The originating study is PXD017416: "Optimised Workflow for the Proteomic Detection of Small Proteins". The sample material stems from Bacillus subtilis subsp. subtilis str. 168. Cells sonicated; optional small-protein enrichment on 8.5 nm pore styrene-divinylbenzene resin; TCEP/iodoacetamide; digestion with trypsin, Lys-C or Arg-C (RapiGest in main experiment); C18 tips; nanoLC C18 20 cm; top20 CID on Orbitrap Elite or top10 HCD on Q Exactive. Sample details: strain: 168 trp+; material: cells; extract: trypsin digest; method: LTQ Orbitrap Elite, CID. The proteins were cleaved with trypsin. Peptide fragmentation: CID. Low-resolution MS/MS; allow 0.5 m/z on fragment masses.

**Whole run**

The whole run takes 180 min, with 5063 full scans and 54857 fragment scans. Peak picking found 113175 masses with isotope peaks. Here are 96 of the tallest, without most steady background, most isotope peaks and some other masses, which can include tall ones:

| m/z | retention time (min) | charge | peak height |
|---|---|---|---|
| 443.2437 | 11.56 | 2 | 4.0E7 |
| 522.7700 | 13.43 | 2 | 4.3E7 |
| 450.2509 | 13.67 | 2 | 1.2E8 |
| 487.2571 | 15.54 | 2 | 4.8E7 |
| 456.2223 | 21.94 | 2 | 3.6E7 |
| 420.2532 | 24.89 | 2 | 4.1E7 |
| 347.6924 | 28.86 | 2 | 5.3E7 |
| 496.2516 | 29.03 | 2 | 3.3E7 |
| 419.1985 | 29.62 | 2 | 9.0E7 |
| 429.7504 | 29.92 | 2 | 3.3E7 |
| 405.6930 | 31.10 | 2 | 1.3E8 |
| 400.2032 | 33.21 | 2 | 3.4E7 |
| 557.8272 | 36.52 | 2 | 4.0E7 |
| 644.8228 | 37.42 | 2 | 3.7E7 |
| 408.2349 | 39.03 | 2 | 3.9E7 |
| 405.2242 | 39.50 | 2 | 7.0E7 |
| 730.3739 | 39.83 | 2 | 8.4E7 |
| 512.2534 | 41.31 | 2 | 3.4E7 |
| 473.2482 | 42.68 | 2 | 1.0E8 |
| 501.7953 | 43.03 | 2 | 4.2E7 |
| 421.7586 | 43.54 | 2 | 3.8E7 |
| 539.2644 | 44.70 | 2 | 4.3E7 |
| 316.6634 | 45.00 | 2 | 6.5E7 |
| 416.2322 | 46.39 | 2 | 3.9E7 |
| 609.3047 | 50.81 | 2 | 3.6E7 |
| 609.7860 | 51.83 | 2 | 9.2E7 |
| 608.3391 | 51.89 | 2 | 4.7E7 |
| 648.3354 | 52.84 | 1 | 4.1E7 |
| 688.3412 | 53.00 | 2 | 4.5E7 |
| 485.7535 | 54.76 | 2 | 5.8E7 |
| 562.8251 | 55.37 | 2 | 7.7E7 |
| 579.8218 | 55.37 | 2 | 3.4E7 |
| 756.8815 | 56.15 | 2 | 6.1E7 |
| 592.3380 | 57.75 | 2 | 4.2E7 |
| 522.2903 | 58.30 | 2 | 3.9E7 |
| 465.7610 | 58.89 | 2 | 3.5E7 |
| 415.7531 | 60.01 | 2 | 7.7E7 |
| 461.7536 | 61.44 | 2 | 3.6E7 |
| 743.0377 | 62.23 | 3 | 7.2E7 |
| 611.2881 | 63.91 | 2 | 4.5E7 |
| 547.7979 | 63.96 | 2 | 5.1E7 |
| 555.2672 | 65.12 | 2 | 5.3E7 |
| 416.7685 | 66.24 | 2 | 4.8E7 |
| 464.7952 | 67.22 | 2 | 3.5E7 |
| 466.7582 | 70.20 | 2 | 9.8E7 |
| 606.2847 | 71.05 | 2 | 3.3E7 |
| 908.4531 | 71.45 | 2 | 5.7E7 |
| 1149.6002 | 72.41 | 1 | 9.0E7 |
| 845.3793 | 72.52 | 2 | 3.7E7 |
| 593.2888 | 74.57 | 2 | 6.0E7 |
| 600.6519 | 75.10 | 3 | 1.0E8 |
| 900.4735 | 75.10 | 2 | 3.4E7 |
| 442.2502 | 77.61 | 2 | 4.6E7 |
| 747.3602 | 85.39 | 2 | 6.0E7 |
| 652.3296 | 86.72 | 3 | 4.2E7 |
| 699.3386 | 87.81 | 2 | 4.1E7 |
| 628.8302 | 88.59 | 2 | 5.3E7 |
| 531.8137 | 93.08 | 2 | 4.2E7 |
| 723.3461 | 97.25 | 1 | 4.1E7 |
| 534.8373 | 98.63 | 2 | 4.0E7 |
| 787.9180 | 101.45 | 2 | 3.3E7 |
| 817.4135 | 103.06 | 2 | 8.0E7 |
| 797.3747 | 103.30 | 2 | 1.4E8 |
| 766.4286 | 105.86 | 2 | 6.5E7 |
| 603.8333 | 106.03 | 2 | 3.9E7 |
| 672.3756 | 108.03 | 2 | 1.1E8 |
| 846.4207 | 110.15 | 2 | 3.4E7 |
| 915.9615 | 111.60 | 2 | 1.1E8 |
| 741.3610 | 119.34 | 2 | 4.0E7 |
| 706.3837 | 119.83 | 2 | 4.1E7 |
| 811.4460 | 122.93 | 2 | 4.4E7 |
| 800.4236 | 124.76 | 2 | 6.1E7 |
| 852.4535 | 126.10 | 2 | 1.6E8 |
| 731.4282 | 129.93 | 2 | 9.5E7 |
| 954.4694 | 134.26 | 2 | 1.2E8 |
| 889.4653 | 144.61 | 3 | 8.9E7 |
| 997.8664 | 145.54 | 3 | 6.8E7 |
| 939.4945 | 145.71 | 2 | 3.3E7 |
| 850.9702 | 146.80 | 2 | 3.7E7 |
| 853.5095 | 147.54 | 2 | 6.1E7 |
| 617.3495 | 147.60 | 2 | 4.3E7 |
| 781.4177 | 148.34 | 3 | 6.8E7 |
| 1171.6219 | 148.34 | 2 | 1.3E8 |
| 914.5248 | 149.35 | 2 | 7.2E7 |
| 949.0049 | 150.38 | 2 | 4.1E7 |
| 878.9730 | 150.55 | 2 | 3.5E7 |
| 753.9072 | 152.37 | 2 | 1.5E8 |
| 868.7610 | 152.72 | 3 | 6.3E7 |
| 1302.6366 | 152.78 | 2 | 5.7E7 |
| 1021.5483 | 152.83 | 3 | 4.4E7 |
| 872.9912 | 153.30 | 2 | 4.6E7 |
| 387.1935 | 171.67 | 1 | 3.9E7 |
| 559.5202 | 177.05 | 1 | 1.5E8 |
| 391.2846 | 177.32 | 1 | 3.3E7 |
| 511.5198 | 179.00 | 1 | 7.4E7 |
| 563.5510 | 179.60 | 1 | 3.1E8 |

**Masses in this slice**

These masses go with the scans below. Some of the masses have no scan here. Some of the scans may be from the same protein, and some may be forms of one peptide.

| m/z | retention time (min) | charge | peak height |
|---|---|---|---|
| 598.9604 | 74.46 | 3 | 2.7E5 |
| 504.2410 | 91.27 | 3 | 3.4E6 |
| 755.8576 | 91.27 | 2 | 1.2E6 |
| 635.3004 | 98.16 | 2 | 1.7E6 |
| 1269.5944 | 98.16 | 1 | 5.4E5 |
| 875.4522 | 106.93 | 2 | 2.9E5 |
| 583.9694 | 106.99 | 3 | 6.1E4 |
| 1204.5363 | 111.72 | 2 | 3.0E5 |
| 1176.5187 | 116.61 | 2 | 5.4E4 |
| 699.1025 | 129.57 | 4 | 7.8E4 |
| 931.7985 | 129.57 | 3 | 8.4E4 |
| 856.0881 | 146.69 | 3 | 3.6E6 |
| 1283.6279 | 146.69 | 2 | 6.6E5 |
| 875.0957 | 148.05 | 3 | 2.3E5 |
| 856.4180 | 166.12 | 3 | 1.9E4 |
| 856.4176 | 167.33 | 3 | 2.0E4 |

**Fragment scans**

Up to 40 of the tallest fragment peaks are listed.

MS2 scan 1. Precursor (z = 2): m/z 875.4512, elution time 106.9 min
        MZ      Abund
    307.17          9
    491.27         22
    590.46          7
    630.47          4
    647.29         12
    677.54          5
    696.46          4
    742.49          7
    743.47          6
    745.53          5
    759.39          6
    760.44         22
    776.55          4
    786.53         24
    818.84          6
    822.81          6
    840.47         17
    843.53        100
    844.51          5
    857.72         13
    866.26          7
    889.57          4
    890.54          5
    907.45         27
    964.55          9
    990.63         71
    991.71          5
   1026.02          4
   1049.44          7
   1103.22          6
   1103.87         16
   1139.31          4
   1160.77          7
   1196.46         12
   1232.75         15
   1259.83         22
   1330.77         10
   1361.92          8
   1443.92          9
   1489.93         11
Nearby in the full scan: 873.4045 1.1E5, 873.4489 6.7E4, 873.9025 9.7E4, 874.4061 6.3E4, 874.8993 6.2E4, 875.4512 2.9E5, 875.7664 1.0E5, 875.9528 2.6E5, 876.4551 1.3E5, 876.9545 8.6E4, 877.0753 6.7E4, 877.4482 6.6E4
Best hit: LM(+15.99)QEEIFGPVVAIC(+57.02)K
Assignment confidence: 99%
From: 1-pyrroline-5-carboxylate dehydrogenase (rocA, P39634)
Ions assigned: 843.53 is y8+ | 990.63 is y9+ | 907.45 is b7+ | 786.53 is y7+ | 760.44 is b6+ | 1259.83 is b11+ | 491.27 is y4+ | 1103.87 is y10+ | 1232.75 is y11+ | 647.29 is b5+ | 1489.93 is y13+ | 1330.77 is b12+ | 964.55 is b8+ | 1443.92 is b13+ | 307.17 is y2+ | 1361.92 is y12+ | 590.46 is y5+ | 742.49 is b6-H2O+ | 1160.77 is b10+ | 745.53 is y13++ | 844.51 is y8+ 13C | 991.71 is y9+ 13C | 890.54 is b7-NH3+ | 630.47 is b5-NH3+ | 889.57 is b7-H2O+

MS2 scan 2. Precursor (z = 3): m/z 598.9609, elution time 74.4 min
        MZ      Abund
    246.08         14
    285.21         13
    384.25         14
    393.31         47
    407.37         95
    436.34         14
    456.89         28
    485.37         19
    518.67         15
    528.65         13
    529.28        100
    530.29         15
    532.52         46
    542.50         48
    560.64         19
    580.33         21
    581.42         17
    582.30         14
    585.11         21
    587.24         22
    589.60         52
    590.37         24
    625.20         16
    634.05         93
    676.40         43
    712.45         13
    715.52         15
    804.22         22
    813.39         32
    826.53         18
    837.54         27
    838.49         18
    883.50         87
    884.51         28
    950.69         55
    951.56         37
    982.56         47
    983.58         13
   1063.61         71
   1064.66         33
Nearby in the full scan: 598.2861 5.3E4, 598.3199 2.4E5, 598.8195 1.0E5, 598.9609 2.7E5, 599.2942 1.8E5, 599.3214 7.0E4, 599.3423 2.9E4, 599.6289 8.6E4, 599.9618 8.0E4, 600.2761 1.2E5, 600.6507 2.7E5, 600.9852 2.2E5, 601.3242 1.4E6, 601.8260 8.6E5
Best hit: (+57.02)-AREDFHVGNLYFNR
Assignment confidence: 70%
Alternative assignments: anything else [30%]
From: 1-pyrroline-5-carboxylate dehydrogenase (rocA, P39634), if the peptide is right
Ions assigned: 529.28 is b4+ | 407.37 is b6++ | 634.05 is y10++ | 883.50 is y7+ | 542.50 is b9++ | 982.56 is y8+ | 676.40 is b5+ | 813.39 is b6+ | 884.51 is y7+ 13C | 456.89 is b7++ | 560.64 is y9++ | 485.37 is b8++ | 826.53 is y6+ | 530.29 is b4+ 13C | 436.34 is y3+ | 285.21 is b2+ | 712.45 is y5+ | 983.58 is y8+ 13C

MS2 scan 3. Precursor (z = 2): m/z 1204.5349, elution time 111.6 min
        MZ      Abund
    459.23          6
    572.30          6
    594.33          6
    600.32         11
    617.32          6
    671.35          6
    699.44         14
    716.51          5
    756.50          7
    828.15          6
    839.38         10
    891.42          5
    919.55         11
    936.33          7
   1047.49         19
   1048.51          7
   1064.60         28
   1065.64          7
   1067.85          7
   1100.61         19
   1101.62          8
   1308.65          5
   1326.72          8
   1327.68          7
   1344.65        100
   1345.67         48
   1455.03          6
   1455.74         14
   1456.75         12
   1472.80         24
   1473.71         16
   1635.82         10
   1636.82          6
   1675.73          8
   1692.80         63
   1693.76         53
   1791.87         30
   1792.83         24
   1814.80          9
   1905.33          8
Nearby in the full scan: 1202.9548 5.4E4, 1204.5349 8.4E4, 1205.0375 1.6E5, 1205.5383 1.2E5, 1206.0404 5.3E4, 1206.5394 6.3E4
Best hit: no peptide assigned

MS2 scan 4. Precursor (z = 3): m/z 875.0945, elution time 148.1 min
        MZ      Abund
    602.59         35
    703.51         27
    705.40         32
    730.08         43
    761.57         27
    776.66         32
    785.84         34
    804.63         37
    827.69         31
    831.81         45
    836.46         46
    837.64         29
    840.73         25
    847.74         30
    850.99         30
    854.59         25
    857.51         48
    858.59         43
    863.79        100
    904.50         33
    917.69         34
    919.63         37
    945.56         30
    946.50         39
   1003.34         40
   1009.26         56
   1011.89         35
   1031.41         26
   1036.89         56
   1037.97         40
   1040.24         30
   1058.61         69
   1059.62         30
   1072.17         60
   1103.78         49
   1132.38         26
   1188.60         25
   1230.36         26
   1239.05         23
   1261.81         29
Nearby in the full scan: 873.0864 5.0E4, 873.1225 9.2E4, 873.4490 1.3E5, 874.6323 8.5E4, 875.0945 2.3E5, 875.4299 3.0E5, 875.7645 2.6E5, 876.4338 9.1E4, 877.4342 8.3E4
Best hit: (+57.02)-DFDHMLEIANNTEYGLTGALLTK
Assignment confidence: 45%
Alternative assignments: DFDH(+57.02)MLEIANNTEYGLTGALLTK [10%]; anything else [45%]
Positional isomers that this scan does not fully resolve.
From: 1-pyrroline-5-carboxylate dehydrogenase (rocA, P39634), if the peptide is right
Ions assigned for the leading candidate: 1058.61 is b8+ | 1036.89 is y10+ | 730.08 is b12++ | 1037.97 is y10+ 13C | 602.59 is y6+ | 1011.89 is b17++ | 904.50 is b15++ or y17++ | 1059.62 is b8+ 13C | 1040.24 is b18++ | 945.56 is b7+ | 703.51 is y7+ or b5+ | 1230.36 is b22-H2O++ | 1132.38 is b20++ | 1188.60 is b21++ | 1239.05 is b22++

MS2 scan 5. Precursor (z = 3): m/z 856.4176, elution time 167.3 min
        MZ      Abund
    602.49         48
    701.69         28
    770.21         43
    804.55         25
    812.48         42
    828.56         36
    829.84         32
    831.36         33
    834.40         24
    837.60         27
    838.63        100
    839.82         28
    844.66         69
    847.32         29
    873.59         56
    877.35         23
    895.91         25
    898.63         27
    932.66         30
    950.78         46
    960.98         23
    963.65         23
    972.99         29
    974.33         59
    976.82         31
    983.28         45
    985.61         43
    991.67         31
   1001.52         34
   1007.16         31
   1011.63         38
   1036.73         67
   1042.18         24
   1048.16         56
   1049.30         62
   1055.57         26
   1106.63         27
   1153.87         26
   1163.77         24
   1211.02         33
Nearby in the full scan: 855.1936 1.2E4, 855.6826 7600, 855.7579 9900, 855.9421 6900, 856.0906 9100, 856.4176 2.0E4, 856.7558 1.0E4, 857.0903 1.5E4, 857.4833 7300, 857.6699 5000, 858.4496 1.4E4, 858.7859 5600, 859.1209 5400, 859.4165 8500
Best hit: DFDHMLEIANN(+0.98)TEYGLTGALLTK
Assignment confidence: 30%
Alternative assignments: DFDHMLEIAN(+0.98)NTEYGLTGALLTK [30%]; DFDHMLEIANNTEYGLTGALLTK picked at isotope +1 [15%]; anything else [25%]
From: 1-pyrroline-5-carboxylate dehydrogenase (rocA, P39634), if the peptide is right
Ions assigned for the leading candidate: 1036.73 is y10+ | 873.59 is y9+ | 602.49 is y6+ | 1001.52 is b8+ | 1211.02 is b22++ | 701.69 is b12++

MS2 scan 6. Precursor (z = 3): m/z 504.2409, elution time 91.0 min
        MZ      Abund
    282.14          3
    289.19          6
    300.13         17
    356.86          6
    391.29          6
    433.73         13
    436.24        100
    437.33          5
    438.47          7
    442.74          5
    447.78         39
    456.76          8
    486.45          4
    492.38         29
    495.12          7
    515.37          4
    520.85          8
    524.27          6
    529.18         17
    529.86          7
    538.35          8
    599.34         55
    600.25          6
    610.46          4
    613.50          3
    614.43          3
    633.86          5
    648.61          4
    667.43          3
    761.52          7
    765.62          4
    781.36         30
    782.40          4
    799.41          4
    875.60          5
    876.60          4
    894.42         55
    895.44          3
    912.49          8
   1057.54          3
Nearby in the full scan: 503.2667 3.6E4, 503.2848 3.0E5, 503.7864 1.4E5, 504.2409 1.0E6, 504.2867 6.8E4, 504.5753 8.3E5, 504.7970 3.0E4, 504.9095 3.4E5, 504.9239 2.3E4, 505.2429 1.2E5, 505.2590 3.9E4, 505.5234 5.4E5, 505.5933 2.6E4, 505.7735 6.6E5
Best hit: EDFHVGNLYFNR
Assignment confidence: 99%
From: 1-pyrroline-5-carboxylate dehydrogenase (rocA, P39634)
Ions assigned: 436.24 is y3+ | 599.34 is y4+ | 894.42 is b8-H2O+ | 447.78 is b8-H2O++ | 781.36 is b7-H2O+ | 300.13 is y4++ | 529.18 is b4+ | 912.49 is b8+ | 538.35 is b9++ | 456.76 is b8++ | 600.25 is y4+ 13C | 289.19 is y2+ | 356.86 is y5++ | 633.86 is y10++ | 437.33 is y3+ 13C | 799.41 is b7+ | 782.40 is b7-H2O+ 13C | 1057.54 is b9-H2O+

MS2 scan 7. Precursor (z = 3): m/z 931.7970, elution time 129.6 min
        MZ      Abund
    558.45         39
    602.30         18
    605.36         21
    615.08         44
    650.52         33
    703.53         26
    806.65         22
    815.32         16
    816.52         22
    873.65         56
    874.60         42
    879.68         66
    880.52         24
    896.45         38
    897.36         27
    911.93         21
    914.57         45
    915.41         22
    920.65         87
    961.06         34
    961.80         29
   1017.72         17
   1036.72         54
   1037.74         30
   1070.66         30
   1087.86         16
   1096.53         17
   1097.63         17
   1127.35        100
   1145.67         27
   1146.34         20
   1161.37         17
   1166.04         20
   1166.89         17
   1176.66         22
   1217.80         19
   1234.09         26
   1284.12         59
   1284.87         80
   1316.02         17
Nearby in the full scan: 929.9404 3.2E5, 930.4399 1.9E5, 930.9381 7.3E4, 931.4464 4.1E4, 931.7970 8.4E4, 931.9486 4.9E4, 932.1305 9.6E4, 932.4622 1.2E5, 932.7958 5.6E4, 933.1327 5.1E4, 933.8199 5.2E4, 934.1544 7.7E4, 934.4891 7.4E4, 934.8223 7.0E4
Best hit: ARDFDHMLEIANNTEYGLTGALLTK
Assignment confidence: 99%
From: 1-pyrroline-5-carboxylate dehydrogenase (rocA, P39634)
Ions assigned: 879.68 is b15++ | 1284.12 is y23++ | 873.65 is y9+ | 1036.72 is y10+ | 615.08 is b10++ | 558.45 is b9++ | 961.06 is b16++ or y18++ | 650.52 is b11++ | 1037.74 is y10+ 13C | 703.53 is y7+ | 816.52 is y8+ | 605.36 is b5+ | 1096.53 is b19++ | 1017.72 is y19-H2O++ | 815.32 is b14++

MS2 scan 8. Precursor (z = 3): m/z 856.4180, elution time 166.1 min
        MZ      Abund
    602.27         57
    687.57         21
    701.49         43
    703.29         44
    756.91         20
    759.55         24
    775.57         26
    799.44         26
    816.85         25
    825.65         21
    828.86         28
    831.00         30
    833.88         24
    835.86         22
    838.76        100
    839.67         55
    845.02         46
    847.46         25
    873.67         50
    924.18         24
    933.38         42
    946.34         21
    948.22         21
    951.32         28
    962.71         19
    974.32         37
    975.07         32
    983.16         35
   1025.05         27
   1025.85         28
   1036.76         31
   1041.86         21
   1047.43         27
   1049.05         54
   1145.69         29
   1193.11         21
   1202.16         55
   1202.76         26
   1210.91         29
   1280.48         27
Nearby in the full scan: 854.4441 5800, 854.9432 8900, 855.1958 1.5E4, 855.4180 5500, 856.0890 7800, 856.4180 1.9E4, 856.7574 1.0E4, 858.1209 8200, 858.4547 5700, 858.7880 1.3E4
Best hit: DFDHMLEIAN(+0.98)NTEYGLTGALLTK
Assignment confidence: 40%
Alternative assignments: DFDHMLEIANN(+0.98)TEYGLTGALLTK [30%]; DFDHMLEIANNTEYGLTGALLTK picked at isotope +1 [5%]; anything else [25%]
From: 1-pyrroline-5-carboxylate dehydrogenase (rocA, P39634), if the peptide is right
Ions assigned for the leading candidate: 602.27 is y6+ | 1202.16 is b22-H2O++ | 873.67 is y9+ | 703.29 is y7+ | 933.38 is b16++ | 1036.76 is y10+ | 1210.91 is b22++ | 1047.43 is b19++ | 799.44 is y8-NH3+

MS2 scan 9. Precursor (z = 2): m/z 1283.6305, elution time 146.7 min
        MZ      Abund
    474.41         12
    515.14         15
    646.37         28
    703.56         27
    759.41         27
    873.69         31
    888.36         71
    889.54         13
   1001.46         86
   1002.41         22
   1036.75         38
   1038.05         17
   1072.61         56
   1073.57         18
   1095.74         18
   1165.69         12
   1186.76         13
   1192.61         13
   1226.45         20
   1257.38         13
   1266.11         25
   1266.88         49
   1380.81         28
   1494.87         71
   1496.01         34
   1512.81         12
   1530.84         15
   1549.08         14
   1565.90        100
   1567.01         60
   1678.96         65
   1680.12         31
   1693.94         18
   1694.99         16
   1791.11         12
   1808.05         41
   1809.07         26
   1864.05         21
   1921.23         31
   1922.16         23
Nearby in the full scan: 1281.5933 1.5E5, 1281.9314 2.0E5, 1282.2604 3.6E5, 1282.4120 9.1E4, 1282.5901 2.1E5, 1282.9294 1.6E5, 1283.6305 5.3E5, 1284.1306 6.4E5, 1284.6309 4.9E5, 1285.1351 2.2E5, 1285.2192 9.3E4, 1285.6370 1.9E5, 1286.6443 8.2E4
Against scan 7, the neutral mass is about 227.12 Da lighter. The peaks in common include that scan's y7+, y9+ and y10+.
Best hit: DFDHMLEIANNTEYGLTGALLTK
Assignment confidence: 99%
From: 1-pyrroline-5-carboxylate dehydrogenase (rocA, P39634)
Ions assigned: 1565.90 is y15+ | 1001.46 is b8+ | 888.36 is b7+ | 1494.87 is y14+ | 1678.96 is y16+ | 1567.01 is y15+ 13C | 1072.61 is b9+ | 1266.88 is y12+ | 1808.05 is y17+ | 1036.75 is y10+ | 1496.01 is y14+ 13C | 873.69 is y9+ | 1680.12 is y16+ 13C | 1921.23 is y18+ | 1380.81 is y13+ | 646.37 is b5+ | 703.56 is y7+ | 759.41 is b6+ | 1809.07 is y17+ 13C | 1922.16 is y18+ 13C | 1002.41 is b8+ 13C | 1864.05 is b16+ | 1226.45 is y22++ | 1693.94 is b14+ | 1073.57 is b9+ 13C | 1694.99 is b14+ 13C | 515.14 is b4+ | 1530.84 is b13+ | 889.54 is b7+ 13C | 1186.76 is b10+ | 1791.11 is y17-NH3+ | 1165.69 is y11+ | 474.41 is y4+ | 1512.81 is b13-H2O+

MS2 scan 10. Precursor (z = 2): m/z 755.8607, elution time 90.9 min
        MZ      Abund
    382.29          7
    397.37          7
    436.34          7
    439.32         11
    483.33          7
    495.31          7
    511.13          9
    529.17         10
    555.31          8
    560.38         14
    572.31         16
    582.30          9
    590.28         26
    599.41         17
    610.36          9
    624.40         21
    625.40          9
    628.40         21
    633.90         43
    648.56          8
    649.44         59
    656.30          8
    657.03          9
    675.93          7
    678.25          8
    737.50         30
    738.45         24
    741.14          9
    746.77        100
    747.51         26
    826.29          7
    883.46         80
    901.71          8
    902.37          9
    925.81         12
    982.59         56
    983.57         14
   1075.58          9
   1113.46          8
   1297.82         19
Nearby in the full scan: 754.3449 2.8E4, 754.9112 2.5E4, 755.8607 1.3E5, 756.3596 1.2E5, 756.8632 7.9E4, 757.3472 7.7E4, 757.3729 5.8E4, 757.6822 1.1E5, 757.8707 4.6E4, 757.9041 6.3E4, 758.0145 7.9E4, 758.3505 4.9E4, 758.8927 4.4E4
Same neutral mass as scan 6, at another charge and at about the same time. The peaks in common include scan 6's b4+, y3+, y4+ and y10++.
Best hit: EDFHVGNLYFNR
Assignment confidence: 99%
From: 1-pyrroline-5-carboxylate dehydrogenase (rocA, P39634)
Ions assigned: 746.77 is precursor-H2O++ | 883.46 is y7+ | 982.59 is y8+ | 633.90 is y10++ | 628.40 is b5+ | 599.41 is y4+ | 983.57 is y8+ 13C | 560.38 is y9++ | 529.17 is b4+ | 511.13 is b4-H2O+ | 610.36 is b5-H2O+ | 1075.58 is b9+ | 582.30 is y4-NH3+ | 436.34 is y3+

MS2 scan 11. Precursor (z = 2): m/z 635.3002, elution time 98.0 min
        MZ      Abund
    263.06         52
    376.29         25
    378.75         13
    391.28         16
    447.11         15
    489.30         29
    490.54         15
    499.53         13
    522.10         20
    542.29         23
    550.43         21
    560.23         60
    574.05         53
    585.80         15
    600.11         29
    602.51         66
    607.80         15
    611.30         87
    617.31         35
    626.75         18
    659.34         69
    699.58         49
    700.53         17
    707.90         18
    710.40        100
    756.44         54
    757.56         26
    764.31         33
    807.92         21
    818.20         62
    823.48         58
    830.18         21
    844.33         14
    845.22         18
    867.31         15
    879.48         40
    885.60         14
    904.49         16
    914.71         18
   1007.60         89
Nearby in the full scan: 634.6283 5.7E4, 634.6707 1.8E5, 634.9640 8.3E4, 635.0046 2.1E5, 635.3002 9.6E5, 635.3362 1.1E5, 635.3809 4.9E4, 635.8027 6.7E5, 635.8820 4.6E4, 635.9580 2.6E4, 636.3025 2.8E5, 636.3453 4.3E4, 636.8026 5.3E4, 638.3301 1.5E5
Best hit: GC(+57.02)TGAIVGYQPF
Assignment confidence: 99%
From: 1-pyrroline-5-carboxylate dehydrogenase (rocA, P39634)
Ions assigned: 710.40 is y6+ | 1007.60 is b10+ | 611.30 is y5+ | 659.34 is b7+ | 560.23 is b6+ | 823.48 is y7+ | 263.06 is y2+ | 879.48 is b9+ | 376.29 is b4+ | 542.29 is b6-H2O+ | 391.28 is y3+ | 447.11 is b5+

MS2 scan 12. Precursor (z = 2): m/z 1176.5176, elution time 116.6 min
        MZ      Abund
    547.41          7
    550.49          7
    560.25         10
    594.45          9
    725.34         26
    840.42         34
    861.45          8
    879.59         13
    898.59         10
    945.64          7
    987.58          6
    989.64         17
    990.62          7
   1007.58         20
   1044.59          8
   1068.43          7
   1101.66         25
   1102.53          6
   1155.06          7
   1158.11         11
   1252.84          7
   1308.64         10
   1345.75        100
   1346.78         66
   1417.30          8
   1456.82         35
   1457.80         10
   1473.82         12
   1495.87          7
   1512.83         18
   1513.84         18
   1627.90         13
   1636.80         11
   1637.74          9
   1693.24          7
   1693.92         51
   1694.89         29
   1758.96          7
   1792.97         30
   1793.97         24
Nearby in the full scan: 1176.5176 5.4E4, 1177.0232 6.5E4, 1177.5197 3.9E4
Relative to scan 11, the neutral mass is about 1082.43 Da heavier. Shared peaks include scan 11's b6+, b9+ and b10+. Moved by the same mass: scan 11's y2+ to 1345.75 (y13+ here), y3+ to 1473.82 (y14+ here), y5+ to 1693.92 (y16+ here), y6+ to 1792.97 (y17+ here).
Best hit: GC(+57.02)TGAIVGYQPFGGFN(+0.98)MSGTDSK
Assignment confidence: 99%
From: 1-pyrroline-5-carboxylate dehydrogenase (rocA, P39634)
Ions assigned: 1345.75 is y13+ | 1346.78 is y13+ 13C | 1693.92 is y16+ | 1456.82 is y14-NH3+ | 840.42 is y8+ | 1792.97 is y17+ | 1694.89 is y16+ 13C | 725.34 is y7+ | 1101.66 is y11+ | 1793.97 is y17+ 13C | 1007.58 is b10+ | 1513.84 is b15+ 13C | 1512.83 is b15+ | 989.64 is b10-H2O+ | 1627.90 is b16+ | 879.59 is b9+ | 1473.82 is y14+ | 1636.80 is y15+ | 1308.64 is b13+ | 1457.80 is y14-NH3+ 13C | 560.25 is b6+ | 594.45 is y6+ | 1637.74 is y15+ 13C | 861.45 is b9-H2O+ | 1044.59 is y10+ | 1068.43 is y21++ | 1495.87 is b15-NH3+ | 1758.96 is b17+ | 1102.53 is y11+ 13C | 987.58 is y9+

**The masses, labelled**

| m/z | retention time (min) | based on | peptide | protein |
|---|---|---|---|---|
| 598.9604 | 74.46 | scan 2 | (+57.02)-AREDFHVGNLYFNR (uncertain) | rocA, if the peptide is right |
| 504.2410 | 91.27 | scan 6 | EDFHVGNLYFNR | rocA |
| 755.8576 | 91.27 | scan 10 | EDFHVGNLYFNR | rocA |
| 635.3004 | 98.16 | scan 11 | GC(+57.02)TGAIVGYQPF | rocA |
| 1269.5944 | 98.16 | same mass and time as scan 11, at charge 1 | GC(+57.02)TGAIVGYQPF | rocA |
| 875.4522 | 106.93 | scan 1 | LM(+15.99)QEEIFGPVVAIC(+57.02)K | rocA |
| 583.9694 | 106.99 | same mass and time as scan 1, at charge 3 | LM(+15.99)QEEIFGPVVAIC(+57.02)K | rocA |
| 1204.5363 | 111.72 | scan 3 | unlabelled | - |
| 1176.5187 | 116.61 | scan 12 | GC(+57.02)TGAIVGYQPFGGFN(+0.98)MSGTDSK | rocA |
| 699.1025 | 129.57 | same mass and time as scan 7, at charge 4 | ARDFDHMLEIANNTEYGLTGALLTK | rocA |
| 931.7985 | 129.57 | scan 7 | ARDFDHMLEIANNTEYGLTGALLTK | rocA |
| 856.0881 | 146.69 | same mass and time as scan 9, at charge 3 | DFDHMLEIANNTEYGLTGALLTK | rocA |
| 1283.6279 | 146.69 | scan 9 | DFDHMLEIANNTEYGLTGALLTK | rocA |
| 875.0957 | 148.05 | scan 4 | (+57.02)-DFDHMLEIANNTEYGLTGALLTK (only a guess) | rocA, if the peptide is right |
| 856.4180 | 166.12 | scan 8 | DFDHMLEIAN(+0.98)NTEYGLTGALLTK (only a guess) | rocA, if the peptide is right |
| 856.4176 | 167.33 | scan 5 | DFDHMLEIANN(+0.98)TEYGLTGALLTK (only a guess) | rocA, if the peptide is right |

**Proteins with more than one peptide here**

- Scans 1, 6, 7, 9, 10, 11 and 12: 6 peptides of 1-pyrroline-5-carboxylate dehydrogenase (rocA, P39634). These scans cover residues 412-451 and 461-495 of its 515 residues. Scans 2, 4, 5 and 8 may belong here too.